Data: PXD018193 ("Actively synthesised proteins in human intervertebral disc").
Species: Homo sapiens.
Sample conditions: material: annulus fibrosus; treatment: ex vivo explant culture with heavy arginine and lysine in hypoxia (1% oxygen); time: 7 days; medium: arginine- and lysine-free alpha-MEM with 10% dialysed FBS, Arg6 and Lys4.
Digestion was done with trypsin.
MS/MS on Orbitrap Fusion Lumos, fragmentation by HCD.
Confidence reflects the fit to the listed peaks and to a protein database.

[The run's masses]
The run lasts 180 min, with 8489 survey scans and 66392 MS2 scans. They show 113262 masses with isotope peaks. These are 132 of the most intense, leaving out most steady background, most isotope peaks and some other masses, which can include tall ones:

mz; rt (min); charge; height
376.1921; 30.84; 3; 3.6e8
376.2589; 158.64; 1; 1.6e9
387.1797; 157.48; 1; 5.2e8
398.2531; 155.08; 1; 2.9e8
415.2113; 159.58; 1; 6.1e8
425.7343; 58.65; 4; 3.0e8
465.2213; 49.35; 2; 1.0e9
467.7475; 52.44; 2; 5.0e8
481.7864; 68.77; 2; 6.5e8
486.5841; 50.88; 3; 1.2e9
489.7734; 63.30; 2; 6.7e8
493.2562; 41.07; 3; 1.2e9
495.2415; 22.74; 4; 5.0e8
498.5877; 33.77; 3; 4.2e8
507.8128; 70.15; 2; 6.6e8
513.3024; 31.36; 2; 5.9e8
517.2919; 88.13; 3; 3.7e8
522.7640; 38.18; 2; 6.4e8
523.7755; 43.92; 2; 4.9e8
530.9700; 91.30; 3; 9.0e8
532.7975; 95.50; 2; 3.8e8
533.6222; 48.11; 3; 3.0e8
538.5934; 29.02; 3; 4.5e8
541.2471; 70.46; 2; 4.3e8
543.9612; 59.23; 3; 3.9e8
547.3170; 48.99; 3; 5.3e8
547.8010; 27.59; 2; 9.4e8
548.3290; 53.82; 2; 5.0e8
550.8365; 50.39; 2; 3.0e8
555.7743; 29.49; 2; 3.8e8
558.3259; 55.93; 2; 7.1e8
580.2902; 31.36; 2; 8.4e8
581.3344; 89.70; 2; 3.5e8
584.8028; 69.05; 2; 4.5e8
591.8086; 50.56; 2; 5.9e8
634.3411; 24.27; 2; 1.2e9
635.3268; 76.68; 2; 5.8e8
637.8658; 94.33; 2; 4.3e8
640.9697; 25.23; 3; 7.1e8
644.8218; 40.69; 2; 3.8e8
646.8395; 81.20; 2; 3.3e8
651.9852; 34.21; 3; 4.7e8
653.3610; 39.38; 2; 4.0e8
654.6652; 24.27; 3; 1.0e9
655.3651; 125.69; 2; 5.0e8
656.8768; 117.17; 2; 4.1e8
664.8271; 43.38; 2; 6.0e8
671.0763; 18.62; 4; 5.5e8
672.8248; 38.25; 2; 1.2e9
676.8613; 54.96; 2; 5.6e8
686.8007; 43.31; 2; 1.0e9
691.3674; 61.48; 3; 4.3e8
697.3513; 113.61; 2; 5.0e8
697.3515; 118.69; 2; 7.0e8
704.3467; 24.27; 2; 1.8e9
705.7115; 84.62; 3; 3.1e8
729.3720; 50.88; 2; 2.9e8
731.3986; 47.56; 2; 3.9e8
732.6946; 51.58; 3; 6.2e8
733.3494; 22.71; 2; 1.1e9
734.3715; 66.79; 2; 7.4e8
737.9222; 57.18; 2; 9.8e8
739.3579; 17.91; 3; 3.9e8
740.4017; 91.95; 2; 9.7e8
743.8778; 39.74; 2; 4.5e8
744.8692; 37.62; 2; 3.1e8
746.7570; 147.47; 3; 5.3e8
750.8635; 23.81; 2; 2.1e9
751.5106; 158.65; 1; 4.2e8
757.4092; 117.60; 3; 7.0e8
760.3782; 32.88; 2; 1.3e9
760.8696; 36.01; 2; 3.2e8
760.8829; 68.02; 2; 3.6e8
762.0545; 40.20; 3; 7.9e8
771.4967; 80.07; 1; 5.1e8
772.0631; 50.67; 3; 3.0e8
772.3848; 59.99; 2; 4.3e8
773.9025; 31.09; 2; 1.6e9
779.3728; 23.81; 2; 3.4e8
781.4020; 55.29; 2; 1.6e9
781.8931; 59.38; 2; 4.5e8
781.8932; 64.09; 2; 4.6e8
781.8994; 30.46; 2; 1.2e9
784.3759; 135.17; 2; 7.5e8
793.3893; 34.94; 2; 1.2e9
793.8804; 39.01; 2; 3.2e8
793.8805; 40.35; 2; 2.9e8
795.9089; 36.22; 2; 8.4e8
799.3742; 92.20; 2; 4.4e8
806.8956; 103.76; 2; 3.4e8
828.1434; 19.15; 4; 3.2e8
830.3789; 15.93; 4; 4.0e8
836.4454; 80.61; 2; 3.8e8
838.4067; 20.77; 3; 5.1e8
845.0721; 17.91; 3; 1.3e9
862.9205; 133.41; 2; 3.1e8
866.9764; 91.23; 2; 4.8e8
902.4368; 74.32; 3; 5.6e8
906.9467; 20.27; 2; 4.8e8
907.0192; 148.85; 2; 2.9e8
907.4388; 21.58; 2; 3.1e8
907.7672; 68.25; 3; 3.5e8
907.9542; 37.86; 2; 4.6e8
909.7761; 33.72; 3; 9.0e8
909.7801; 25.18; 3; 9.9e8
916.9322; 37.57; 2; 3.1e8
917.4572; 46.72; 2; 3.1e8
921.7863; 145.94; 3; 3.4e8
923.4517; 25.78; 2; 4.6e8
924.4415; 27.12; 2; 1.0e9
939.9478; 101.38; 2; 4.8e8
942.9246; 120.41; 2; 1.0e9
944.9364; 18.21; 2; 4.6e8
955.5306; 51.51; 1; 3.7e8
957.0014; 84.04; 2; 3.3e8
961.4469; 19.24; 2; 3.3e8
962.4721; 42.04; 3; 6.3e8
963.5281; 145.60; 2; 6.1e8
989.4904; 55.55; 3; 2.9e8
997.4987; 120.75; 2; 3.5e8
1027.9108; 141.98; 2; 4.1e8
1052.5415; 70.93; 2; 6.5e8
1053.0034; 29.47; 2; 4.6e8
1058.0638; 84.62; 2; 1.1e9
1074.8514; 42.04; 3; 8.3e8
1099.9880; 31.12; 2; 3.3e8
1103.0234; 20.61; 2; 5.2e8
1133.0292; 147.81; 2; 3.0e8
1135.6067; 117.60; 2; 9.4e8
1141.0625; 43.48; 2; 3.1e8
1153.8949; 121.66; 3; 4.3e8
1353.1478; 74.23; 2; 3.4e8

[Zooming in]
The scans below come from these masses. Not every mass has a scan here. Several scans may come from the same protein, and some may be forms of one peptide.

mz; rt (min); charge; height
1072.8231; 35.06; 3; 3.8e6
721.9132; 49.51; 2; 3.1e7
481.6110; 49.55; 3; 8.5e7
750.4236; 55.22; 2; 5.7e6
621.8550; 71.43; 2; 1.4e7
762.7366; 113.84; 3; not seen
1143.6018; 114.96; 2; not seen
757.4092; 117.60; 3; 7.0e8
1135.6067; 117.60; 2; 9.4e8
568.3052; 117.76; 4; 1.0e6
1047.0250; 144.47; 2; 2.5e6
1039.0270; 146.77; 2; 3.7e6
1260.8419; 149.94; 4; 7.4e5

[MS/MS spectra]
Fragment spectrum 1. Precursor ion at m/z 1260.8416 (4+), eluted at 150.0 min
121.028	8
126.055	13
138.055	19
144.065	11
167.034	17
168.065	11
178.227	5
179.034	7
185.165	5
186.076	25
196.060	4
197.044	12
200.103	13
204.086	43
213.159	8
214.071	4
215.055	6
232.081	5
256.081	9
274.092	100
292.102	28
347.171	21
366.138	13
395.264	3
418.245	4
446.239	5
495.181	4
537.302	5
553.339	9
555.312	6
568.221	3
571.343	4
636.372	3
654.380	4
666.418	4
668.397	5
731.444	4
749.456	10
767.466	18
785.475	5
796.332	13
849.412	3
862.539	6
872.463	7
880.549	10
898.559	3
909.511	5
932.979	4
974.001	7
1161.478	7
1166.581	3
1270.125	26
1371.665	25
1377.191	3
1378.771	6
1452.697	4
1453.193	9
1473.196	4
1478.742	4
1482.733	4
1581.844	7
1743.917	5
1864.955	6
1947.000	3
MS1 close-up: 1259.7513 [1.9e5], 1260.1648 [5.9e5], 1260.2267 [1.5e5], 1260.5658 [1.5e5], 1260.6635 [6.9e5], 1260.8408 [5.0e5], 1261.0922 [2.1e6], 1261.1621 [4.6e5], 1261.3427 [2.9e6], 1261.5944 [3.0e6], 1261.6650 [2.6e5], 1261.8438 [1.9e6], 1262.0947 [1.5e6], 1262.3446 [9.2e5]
What each peak is: none
Ranked matches: unknown

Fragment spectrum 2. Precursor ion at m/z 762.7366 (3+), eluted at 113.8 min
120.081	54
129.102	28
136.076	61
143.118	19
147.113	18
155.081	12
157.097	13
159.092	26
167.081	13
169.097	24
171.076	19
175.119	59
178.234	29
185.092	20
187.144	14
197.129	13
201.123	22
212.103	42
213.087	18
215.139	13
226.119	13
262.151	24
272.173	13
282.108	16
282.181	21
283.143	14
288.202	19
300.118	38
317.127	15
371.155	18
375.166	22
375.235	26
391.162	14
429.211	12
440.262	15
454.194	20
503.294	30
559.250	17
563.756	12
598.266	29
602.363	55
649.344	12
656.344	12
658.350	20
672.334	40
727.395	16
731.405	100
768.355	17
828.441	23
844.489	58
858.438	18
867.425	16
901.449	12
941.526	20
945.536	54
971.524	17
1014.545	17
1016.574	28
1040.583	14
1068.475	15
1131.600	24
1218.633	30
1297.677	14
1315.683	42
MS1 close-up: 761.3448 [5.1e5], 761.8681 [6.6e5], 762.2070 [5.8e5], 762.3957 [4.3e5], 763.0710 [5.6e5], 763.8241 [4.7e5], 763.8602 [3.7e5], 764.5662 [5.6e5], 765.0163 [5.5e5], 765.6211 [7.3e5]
What each peak is:
y1 +R	175.119
y2 +L	288.202
y3 +S	375.235
y4 +Q	503.294
y5 +V	602.363
y6 +E	731.405
y7 +L	844.489
y8 +T	945.536
y9 +A	1016.574
y10 +D	1131.600
y11 +S	1218.633
y12 +P	1315.683
y12(2+)	658.350
b8	858.438
b9 +I	971.524
y12-H2O	1297.677
y12-H2O(2+)	649.344
b2-H2O	169.097
b3-H2O	282.181
b6-H2O	672.334
PS-CO internal	157.097
PS-H2O internal	167.081
PS internal	185.092
TL-CO internal	187.144
TL-H2O internal	197.129
SL internal	201.123
TL internal	215.139
PSD-H2O internal	282.108
PSD internal	300.118
PSDA internal	371.155
NYP internal	375.166
P[Oxidation]NY internal	391.162
P[Oxidation]NYPA internal	559.250
imm(Y)	136.076
Ranked matches:
  VSLP[Oxidation]NYPAIPSDATLEVQSLR | doubtful, 35%
  VSLPNYP[Oxidation]AIPSDATLEVQSLR | doubtful, 35%
Same sequence; the site is what is uncertain.
Protein: Aggrecan core protein (ACAN, P16112), if the peptide is right

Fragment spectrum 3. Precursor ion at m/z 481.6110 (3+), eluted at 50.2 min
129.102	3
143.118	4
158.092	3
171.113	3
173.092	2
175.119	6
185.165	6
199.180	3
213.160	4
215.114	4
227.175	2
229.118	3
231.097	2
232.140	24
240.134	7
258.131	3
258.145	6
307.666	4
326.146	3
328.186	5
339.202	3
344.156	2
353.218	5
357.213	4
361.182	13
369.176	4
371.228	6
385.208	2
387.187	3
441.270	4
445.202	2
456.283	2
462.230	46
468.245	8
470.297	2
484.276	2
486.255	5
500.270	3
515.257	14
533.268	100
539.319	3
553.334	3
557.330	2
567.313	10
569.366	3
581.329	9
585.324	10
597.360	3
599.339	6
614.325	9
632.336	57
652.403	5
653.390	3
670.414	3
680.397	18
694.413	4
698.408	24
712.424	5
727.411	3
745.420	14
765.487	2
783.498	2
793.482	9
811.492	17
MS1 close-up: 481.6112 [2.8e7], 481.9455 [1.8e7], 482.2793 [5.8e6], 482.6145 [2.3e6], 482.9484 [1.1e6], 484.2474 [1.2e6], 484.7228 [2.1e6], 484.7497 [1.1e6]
What each peak is:
y1 +R	175.119
y2 +G	232.140
y3 +E	361.182
y4 +T	462.230
y5 +A	533.268
y6 +V	632.336
y7 +L	745.420
b2 +EK	258.145
b3 +E	387.187
b4 +V	486.255
b5 +V	585.324
b6 +L	698.408
b7 +L	811.492
y1-NH3	158.092
y2-NH3	215.114
y3-NH3	344.156
y4-NH3	445.202
y5-H2O	515.257
y5-H2O(2+)	258.131
y6-H2O	614.325
y6-H2O(2+)	307.666
y7-H2O	727.411
b2-H2O	240.134
b3-H2O	369.176
b4-H2O	468.245
b5-H2O	567.313
b6-H2O	680.397
b7-H2O	793.482
a5	557.330
a6	670.414
a7	783.498
VA-CO internal	143.118
VA internal	171.113
AT internal	173.092
VL-CO internal	185.165
LL-CO internal	199.180
VL internal	213.160
LL internal	227.175
EV internal	229.118
TE internal	231.097
EVV internal	328.186
KEV-H2O internal	339.202
KEV internal	357.213
EVVL internal	441.270
KEVV internal	456.283
Ranked matches:
  EKEVVLLVATEGR | confident, 99%
Protein: Aggrecan core protein (ACAN, P16112)

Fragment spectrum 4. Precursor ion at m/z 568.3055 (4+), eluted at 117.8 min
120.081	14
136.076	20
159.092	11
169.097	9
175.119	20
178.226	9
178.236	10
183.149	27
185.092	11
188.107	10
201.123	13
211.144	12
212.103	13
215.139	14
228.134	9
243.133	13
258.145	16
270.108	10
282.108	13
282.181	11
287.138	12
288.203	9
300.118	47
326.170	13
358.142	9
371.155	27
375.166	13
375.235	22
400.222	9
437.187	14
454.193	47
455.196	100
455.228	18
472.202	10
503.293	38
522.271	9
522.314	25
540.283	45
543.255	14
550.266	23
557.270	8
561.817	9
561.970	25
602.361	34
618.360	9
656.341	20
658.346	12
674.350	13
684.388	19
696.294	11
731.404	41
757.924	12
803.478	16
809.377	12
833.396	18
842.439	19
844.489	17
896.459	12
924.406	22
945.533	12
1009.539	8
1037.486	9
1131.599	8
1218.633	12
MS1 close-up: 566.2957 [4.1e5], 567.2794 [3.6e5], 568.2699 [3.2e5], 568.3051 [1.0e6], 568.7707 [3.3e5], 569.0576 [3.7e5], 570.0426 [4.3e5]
What each peak is:
y1 +R	175.119
y2 +L	288.203
y3 +S	375.235
y4 +Q	503.293
y5 +V	602.361
y6 +E	731.404
y7 +L	844.489
y8 +T	945.533
y10 +DA	1131.599
y11 +S	1218.633
y12(2+) +P	658.346
b6	674.350
b8 +PA	842.439
b2-H2O	169.097
b3-H2O	282.181
b6-H2O	656.341
PSD-H2O internal	282.108
PSD internal	300.118
PSDA internal	371.155
PNY internal	375.166
PSDAT internal	472.202
PNYPA internal	543.255
imm(Y)	136.076
Ranked matches:
  VSLPNYPAIPSDATLEVQSLR | confident, 99%
Protein: Aggrecan core protein (ACAN, P16112)

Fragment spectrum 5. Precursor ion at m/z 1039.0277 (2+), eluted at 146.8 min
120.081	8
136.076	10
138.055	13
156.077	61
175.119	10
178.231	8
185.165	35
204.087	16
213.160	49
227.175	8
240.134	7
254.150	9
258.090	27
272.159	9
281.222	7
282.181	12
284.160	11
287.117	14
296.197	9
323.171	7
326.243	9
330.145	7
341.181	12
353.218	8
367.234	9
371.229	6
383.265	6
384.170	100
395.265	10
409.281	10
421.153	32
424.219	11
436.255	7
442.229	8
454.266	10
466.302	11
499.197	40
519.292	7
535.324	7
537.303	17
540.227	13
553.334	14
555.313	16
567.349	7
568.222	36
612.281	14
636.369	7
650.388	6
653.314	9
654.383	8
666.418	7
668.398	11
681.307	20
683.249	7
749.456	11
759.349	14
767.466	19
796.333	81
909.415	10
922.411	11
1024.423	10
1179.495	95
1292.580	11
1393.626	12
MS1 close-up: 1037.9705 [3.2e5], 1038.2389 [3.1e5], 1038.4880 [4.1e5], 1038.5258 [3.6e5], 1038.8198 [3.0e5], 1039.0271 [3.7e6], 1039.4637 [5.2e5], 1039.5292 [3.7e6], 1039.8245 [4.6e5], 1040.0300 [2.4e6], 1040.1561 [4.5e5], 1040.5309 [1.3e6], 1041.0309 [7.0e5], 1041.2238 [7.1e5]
What each peak is:
y1 +H	156.077
y2 +M	287.117
y3 +P	384.170
y4 +D	499.197
y5 +I	612.281
y6 +F	759.349
y7 +Y	922.411
y9 +PC[Carbamidomethyl]	1179.495
y10 +I	1292.580
y11 +T	1393.626
b2 +VL	213.160
b3 +L	326.243
b4 +G	383.265
b5-H2O	466.302
b6-H2O	553.334
b7-H2O	666.418
b8-H2O	767.466
a2	185.165
LL internal	227.175
LGT-H2O internal	254.150
PC[Carbamidomethyl] internal	258.090
LGT internal	272.159
PC[Carbamidomethyl]Y internal	421.153
PC[Carbamidomethyl]YF internal	568.222
PC[Carbamidomethyl]YFI internal	681.307
PC[Carbamidomethyl]YFID internal	796.333
imm(F)	120.081
imm(Y)	136.076
Ranked matches:
  VLLGTSLTIPC[Carbamidomethyl]YFIDPMH | confident, 99%
Protein: Aggrecan core protein (ACAN, P16112)

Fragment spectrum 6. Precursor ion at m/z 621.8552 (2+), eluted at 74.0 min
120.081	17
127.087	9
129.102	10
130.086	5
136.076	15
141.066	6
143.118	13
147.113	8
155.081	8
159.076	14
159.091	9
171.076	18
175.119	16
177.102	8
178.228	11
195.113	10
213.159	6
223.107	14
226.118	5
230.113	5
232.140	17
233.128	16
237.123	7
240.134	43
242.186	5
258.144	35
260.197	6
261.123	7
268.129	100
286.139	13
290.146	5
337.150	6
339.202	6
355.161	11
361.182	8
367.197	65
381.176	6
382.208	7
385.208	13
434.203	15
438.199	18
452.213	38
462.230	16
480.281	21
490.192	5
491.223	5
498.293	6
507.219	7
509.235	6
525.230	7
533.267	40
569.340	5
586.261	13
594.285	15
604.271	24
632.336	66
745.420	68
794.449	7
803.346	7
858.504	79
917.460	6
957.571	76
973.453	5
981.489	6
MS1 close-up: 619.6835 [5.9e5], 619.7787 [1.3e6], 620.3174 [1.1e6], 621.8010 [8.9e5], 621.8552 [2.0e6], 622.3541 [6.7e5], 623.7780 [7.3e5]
What each peak is:
y1 +R	175.119
y2 +G	232.140
y3 +E	361.182
y4 +T	462.230
y5 +A	533.267
y6 +V	632.336
y7 +L	745.420
y8 +L	858.504
y9 +V	957.571
b2 +E[Carbamidomethyl]V	286.139
b3 +V	385.208
b4 +L	498.293
b2-H2O	268.129
b3-H2O	367.197
b4-H2O	480.281
a1	159.076
a2	258.144
VL internal	213.159
Ranked matches:
  E[Carbamidomethyl]VVLLVATEGR | doubtful, 25%
  [Carbamidomethyl]-EVVLLVATEGR | doubtful, 20%
Same sequence; the site is what is uncertain.
Protein: Aggrecan core protein (ACAN, P16112), if the peptide is right

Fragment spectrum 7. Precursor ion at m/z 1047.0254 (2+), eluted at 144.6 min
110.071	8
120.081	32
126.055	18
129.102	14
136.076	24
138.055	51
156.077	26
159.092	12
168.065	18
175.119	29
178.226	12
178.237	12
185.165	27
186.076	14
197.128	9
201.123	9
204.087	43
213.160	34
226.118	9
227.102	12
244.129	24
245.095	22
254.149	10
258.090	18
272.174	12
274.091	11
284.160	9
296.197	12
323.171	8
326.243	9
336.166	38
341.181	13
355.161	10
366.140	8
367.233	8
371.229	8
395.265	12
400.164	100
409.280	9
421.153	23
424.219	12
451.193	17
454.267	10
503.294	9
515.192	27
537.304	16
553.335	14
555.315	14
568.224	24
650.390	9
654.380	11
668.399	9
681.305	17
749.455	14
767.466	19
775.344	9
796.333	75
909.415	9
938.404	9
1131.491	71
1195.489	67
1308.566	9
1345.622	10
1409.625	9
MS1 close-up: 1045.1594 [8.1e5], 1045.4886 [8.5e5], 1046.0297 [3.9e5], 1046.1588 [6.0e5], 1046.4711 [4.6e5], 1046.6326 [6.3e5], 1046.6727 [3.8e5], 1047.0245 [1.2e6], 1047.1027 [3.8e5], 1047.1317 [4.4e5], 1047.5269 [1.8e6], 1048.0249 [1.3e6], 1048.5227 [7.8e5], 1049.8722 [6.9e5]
Relative to scan 5, this peptide measures about 16.00 Da heavier. Shared peaks include scan 5's b2, b3 and y1. Shifted by that mass: scan 5's y3 to 400.164, y4 to 515.192, y6 to 775.344, y7 to 938.404, y9 to 1195.489.
What each peak is:
y1 +H	156.077
y3 +PM[Oxidation]	400.164
y4 +D	515.192
y6 +FI	775.344
y7 +Y	938.404
y9 +PC[Carbamidomethyl]	1195.489
y10 +I	1308.566
y11 +T	1409.625
b2 +VL	213.160
b3 +L	326.243
y3-CH4SO	336.166
y4-CH4SO	451.193
y9-CH4SO	1131.491
y11-CH4SO	1345.622
b6-H2O	553.335
b8-H2O	767.466
a2	185.165
PC[Carbamidomethyl]Y internal	421.153
PC[Carbamidomethyl]YF internal	568.224
PC[Carbamidomethyl]YFI internal	681.305
PC[Carbamidomethyl]YFID internal	796.333
imm(H)	110.071
imm(F)	120.081
imm(Y)	136.076
Ranked matches:
  VLLGTSLTIPC[Carbamidomethyl]YFIDPM[Oxidation]H | leaning, 70%
  VLLGTSLTIPC[Carbamidomethyl]YFIDP[Oxidation]MH | doubtful, 25%
Same sequence; the site is what is uncertain.
Protein: Aggrecan core protein (ACAN, P16112)

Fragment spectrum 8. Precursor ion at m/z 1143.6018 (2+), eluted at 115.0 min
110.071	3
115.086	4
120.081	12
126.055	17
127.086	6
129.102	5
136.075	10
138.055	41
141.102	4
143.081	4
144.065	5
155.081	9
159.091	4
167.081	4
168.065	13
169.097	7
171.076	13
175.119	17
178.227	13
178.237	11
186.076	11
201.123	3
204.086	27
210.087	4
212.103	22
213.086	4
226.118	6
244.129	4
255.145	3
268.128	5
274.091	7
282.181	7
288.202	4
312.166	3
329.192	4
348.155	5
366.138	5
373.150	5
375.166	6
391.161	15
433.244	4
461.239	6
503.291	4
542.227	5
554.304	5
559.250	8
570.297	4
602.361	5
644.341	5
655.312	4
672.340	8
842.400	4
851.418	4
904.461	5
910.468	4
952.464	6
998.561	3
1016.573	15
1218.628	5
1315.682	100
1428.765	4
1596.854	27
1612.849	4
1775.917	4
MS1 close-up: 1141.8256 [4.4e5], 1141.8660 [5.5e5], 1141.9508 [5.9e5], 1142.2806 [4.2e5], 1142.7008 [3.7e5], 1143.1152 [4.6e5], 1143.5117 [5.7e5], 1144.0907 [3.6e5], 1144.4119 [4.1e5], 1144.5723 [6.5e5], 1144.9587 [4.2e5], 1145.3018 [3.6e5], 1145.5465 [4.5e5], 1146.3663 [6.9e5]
Against scan 4, the neutral mass is about 16.00 Da heavier. The peaks in common include that scan's y1, y2, y4, y5 and y11.
What each peak is:
y1 +R	175.119
y2 +L	288.202
y4 +QS	503.291
y5 +V	602.361
y9	1016.573
y11 +SD	1218.628
y12 +P	1315.682
y13 +I	1428.765
y15 +PA	1596.854
y9-H2O	998.561
b2-H2O	169.097
b3-H2O	282.181
b6-H2O	672.340
NYP internal	375.166
P[Oxidation]NY internal	391.161
P[Oxidation]NYPA internal	559.250
imm(Y)	136.075
Ranked matches:
  VSLP[Oxidation]NYPAIPSDATLEVQSLR | tentative, 55%
  VSLPNYP[Oxidation]AIPSDATLEVQSLR | doubtful, 10%
Same sequence; the site is what is uncertain.
Protein: Aggrecan core protein (ACAN, P16112), if the peptide is right

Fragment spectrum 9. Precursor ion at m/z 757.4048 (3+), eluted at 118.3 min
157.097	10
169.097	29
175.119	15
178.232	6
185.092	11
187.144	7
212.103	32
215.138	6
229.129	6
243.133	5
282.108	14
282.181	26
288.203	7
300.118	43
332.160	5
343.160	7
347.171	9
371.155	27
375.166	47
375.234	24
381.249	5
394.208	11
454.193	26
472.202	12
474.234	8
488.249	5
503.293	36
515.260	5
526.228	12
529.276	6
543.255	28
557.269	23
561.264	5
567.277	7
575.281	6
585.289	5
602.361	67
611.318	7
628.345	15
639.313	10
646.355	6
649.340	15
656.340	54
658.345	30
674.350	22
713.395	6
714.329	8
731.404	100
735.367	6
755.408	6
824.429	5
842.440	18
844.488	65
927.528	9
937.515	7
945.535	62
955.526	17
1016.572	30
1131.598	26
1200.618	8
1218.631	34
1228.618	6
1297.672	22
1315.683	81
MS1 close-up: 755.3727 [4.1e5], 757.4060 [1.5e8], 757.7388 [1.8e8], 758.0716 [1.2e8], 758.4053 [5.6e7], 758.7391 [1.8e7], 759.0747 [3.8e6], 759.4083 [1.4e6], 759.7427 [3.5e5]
Same neutral mass as scan 4, in a different charge state. Shared peaks include that scan's y4, y5, y6, y7, y8, y10, y11 and y12(2+).
What each peak is:
y1 +R	175.119
y2 +L	288.203
y3 +S	375.234
y4 +Q	503.293
y5 +V	602.361
y6 +E	731.404
y7 +L	844.488
y8 +T	945.535
y9 +A	1016.572
y10 +D	1131.598
y11 +S	1218.631
y12 +P	1315.683
y12(2+)	658.345
b6	674.350
b8 +PA	842.440
b9 +I	955.526
y6-H2O	713.395
y8-H2O	927.528
y11-H2O	1200.618
y12-H2O	1297.672
y12-H2O(2+)	649.340
b2-H2O	169.097
b3-H2O	282.181
b6-H2O	656.340
b8-H2O	824.429
b9-H2O	937.515
a6	646.355
PS-CO internal	157.097
PS internal	185.092
TL-CO internal	187.144
PN internal	212.103
TL internal	215.138
LE internal	243.133
PSD-H2O internal	282.108
PSD internal	300.118
YPA internal	332.160
PSDA internal	371.155
PNY internal	375.166
PSDAT internal	472.202
LPNY internal	488.249
PNYPA internal	543.255
PSDATL internal	585.289
Ranked matches:
  VSLPNYPAIPSDATLEVQSLR | confident, 99%
Protein: Aggrecan core protein (ACAN, P16112)

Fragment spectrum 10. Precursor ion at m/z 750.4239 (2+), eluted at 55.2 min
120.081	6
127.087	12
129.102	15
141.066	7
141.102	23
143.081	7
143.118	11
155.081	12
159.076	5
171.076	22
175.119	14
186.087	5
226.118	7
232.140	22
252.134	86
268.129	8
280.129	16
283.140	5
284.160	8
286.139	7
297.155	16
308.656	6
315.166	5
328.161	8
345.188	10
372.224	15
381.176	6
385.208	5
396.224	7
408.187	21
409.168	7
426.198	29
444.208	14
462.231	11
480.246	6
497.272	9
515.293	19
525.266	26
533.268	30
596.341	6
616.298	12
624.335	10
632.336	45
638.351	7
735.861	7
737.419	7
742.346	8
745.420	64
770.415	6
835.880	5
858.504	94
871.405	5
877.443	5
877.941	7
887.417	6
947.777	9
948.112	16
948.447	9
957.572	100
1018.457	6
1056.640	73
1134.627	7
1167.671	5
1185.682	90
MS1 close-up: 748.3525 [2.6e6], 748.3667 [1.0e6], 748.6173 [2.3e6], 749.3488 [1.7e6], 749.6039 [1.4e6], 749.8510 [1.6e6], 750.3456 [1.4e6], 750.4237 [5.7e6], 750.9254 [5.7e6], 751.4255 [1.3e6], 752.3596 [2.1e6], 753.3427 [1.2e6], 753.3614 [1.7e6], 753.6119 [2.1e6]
Compared with scan 3, the neutral mass is about 57.02 Da heavier. Shared peaks include that scan's y1, y2, y4, y5, y6 and y7. Moved by the same mass: that scan's b2 to 315.166, b3 to 444.208.
What each peak is:
y1 +R	175.119
y2 +G	232.140
y4 +TE	462.231
y5 +A	533.268
y6 +V	632.336
y7 +L	745.420
y8 +L	858.504
y9 +V	957.572
y10 +V	1056.640
y11 +E	1185.682
b2 +[Carbamidomethyl]-EK	315.166
b3 +E	444.208
y11-H2O	1167.671
b2-H2O	297.155
b3-H2O	426.198
b4-H2O	525.266
b5-H2O	624.335
b6-H2O	737.419
a1	159.076
Ranked matches:
  [Carbamidomethyl]-EKEVVLLVATEGR | leaning, 65%
Protein: Aggrecan core protein (ACAN, P16112), if the peptide is right

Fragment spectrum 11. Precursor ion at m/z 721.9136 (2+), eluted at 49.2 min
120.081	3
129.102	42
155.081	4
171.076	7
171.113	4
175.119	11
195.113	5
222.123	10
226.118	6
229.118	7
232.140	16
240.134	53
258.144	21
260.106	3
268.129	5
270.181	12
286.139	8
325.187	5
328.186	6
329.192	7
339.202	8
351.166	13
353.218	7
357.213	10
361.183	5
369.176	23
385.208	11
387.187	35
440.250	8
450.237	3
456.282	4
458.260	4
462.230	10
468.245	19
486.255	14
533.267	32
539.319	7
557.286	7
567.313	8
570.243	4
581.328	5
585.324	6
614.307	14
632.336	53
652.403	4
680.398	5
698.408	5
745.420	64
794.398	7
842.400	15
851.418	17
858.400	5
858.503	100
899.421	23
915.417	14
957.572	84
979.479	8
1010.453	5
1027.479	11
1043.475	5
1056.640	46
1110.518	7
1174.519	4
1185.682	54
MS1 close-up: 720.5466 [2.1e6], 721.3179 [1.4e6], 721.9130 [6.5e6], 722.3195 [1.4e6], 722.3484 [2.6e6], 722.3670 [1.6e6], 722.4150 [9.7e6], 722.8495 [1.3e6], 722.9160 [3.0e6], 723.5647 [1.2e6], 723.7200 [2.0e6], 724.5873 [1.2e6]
Same neutral mass as scan 3, in a different charge state. The peaks in common include that scan's b6, y1, y2, y3, y4, y5, y6 and y7.
What each peak is:
y1 +R	175.119
y2 +G	232.140
y3 +E	361.183
y4 +T	462.230
y5 +A	533.267
y6 +V	632.336
y7 +L	745.420
y8 +L	858.503
y9 +V	957.572
y10 +V	1056.640
y11 +E	1185.682
b2 +EK	258.144
b3 +E	387.187
b4 +V	486.255
b5 +V	585.324
b6 +L	698.408
b2-H2O	240.134
b3-H2O	369.176
b4-H2O	468.245
b5-H2O	567.313
b6-H2O	680.398
a4	458.260
VA internal	171.113
EV internal	229.118
EVV internal	328.186
KEV-H2O internal	339.202
KEV internal	357.213
KEVV internal	456.282
Ranked matches:
  EKEVVLLVATEGR | confident, 99%
Protein: Aggrecan core protein (ACAN, P16112)

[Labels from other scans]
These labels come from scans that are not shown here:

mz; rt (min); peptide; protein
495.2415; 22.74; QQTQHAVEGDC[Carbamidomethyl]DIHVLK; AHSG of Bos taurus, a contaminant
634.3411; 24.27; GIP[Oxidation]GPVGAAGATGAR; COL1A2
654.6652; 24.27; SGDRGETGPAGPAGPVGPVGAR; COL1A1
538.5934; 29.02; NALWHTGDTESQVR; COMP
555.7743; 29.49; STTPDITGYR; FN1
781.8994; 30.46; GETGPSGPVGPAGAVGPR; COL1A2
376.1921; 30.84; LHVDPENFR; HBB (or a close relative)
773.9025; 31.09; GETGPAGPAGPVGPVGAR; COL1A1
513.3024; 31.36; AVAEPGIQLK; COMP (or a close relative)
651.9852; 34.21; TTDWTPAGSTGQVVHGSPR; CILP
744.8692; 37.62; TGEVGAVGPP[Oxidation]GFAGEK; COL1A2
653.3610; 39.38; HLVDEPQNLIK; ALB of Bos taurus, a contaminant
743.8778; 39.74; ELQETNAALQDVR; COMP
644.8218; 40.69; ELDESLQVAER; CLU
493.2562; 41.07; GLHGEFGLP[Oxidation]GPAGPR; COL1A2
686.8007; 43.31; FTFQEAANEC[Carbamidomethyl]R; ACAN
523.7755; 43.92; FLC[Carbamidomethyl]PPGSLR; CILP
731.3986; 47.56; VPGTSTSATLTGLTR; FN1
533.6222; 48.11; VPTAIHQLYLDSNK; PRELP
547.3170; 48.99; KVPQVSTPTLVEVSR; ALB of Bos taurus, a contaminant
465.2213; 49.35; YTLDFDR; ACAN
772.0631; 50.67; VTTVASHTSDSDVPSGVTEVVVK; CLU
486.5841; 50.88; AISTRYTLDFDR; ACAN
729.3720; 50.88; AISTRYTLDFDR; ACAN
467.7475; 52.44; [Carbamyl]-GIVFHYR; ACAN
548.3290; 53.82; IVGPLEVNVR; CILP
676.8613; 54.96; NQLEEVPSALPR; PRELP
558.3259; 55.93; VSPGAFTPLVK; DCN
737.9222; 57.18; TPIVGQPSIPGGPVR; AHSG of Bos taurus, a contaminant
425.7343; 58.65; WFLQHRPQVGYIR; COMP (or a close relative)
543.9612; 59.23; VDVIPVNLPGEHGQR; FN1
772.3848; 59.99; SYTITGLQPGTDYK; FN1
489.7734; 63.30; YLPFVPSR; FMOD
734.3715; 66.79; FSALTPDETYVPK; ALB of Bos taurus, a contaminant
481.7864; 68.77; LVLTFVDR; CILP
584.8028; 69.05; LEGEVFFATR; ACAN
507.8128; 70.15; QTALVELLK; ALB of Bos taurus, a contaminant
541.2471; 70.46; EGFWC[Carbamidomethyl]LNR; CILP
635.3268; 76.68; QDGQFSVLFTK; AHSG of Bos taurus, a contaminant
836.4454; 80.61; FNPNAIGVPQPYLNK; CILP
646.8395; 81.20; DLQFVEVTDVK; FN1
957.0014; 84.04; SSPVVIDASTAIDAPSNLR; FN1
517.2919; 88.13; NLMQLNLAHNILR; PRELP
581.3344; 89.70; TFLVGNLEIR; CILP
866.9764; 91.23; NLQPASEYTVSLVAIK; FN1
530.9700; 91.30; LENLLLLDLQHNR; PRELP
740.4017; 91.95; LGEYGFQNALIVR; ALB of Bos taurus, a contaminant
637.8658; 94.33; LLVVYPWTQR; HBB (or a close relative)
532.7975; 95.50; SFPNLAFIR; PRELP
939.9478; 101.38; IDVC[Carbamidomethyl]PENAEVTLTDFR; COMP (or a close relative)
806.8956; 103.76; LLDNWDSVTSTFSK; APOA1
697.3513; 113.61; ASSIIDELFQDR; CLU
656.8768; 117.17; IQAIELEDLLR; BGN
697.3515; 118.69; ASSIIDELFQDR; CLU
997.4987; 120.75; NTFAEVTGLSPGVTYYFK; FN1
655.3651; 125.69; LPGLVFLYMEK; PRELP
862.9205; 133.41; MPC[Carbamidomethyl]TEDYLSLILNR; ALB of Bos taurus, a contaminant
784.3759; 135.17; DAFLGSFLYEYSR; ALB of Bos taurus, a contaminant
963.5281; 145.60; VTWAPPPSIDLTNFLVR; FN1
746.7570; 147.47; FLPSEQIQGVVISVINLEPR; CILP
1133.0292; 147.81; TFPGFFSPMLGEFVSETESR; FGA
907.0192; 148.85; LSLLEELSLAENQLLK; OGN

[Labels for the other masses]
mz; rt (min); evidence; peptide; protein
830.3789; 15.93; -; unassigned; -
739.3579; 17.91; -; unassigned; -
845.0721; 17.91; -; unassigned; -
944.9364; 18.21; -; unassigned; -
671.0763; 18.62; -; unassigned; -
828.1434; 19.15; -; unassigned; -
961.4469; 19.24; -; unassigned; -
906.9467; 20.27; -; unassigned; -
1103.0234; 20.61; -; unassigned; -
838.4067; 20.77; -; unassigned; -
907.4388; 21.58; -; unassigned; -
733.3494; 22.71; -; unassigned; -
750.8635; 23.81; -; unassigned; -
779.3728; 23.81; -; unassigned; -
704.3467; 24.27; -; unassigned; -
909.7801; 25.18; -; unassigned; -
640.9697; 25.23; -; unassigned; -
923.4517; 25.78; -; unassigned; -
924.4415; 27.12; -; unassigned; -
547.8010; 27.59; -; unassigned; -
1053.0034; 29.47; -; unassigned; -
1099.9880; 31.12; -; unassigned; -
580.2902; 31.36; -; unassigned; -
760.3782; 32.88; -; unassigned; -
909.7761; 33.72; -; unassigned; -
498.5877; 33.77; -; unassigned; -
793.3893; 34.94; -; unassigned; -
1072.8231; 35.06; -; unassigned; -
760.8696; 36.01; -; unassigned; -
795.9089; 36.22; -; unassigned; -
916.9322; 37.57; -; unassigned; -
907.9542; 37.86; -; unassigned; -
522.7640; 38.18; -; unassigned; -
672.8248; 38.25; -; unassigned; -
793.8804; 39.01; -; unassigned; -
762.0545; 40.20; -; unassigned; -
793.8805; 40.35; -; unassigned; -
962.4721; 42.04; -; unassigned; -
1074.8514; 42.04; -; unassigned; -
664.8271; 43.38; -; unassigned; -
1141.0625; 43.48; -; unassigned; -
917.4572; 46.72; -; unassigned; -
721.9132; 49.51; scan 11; EKEVVLLVATEGR; ACAN
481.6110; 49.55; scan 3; EKEVVLLVATEGR; ACAN
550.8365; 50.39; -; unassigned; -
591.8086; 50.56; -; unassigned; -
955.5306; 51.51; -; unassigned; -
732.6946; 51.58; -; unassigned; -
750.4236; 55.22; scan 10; [Carbamidomethyl]-EKEVVLLVATEGR (uncertain); ACAN, if the peptide is right
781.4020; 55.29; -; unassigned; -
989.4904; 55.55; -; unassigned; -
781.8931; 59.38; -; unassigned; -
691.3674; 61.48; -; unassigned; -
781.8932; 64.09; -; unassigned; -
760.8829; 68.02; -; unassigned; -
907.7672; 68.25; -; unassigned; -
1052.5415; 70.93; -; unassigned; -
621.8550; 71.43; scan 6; E[Carbamidomethyl]VVLLVATEGR (only a guess); ACAN, if the peptide is right
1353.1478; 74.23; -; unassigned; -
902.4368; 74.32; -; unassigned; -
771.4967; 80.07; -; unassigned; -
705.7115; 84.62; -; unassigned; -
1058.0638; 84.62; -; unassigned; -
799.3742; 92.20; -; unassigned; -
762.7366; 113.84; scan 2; VSLP[Oxidation]NYPAIPSDATLEVQSLR (only a guess); ACAN, if the peptide is right
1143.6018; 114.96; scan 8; VSLP[Oxidation]NYPAIPSDATLEVQSLR (uncertain); ACAN, if the peptide is right
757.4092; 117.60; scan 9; VSLPNYPAIPSDATLEVQSLR; ACAN
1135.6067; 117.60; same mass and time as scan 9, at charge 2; VSLPNYPAIPSDATLEVQSLR; ACAN
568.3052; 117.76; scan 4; VSLPNYPAIPSDATLEVQSLR; ACAN
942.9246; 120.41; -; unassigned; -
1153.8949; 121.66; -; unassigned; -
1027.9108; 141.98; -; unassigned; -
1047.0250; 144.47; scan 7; VLLGTSLTIPC[Carbamidomethyl]YFIDPM[Oxidation]H (site uncertain); ACAN
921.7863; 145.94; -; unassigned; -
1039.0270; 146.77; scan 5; VLLGTSLTIPC[Carbamidomethyl]YFIDPMH; ACAN
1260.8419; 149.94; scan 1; unassigned; -
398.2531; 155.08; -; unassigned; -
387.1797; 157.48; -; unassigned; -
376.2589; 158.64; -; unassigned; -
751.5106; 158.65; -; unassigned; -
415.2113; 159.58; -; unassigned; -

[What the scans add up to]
- Scans 3, 4, 5, 7, 9 and 11: 3 peptides of Aggrecan core protein (ACAN, P16112). These scans cover residues 41-58, 81-93 and 104-124 of its 2530 residues. Scans 2, 6, 8 and 10 may belong here too.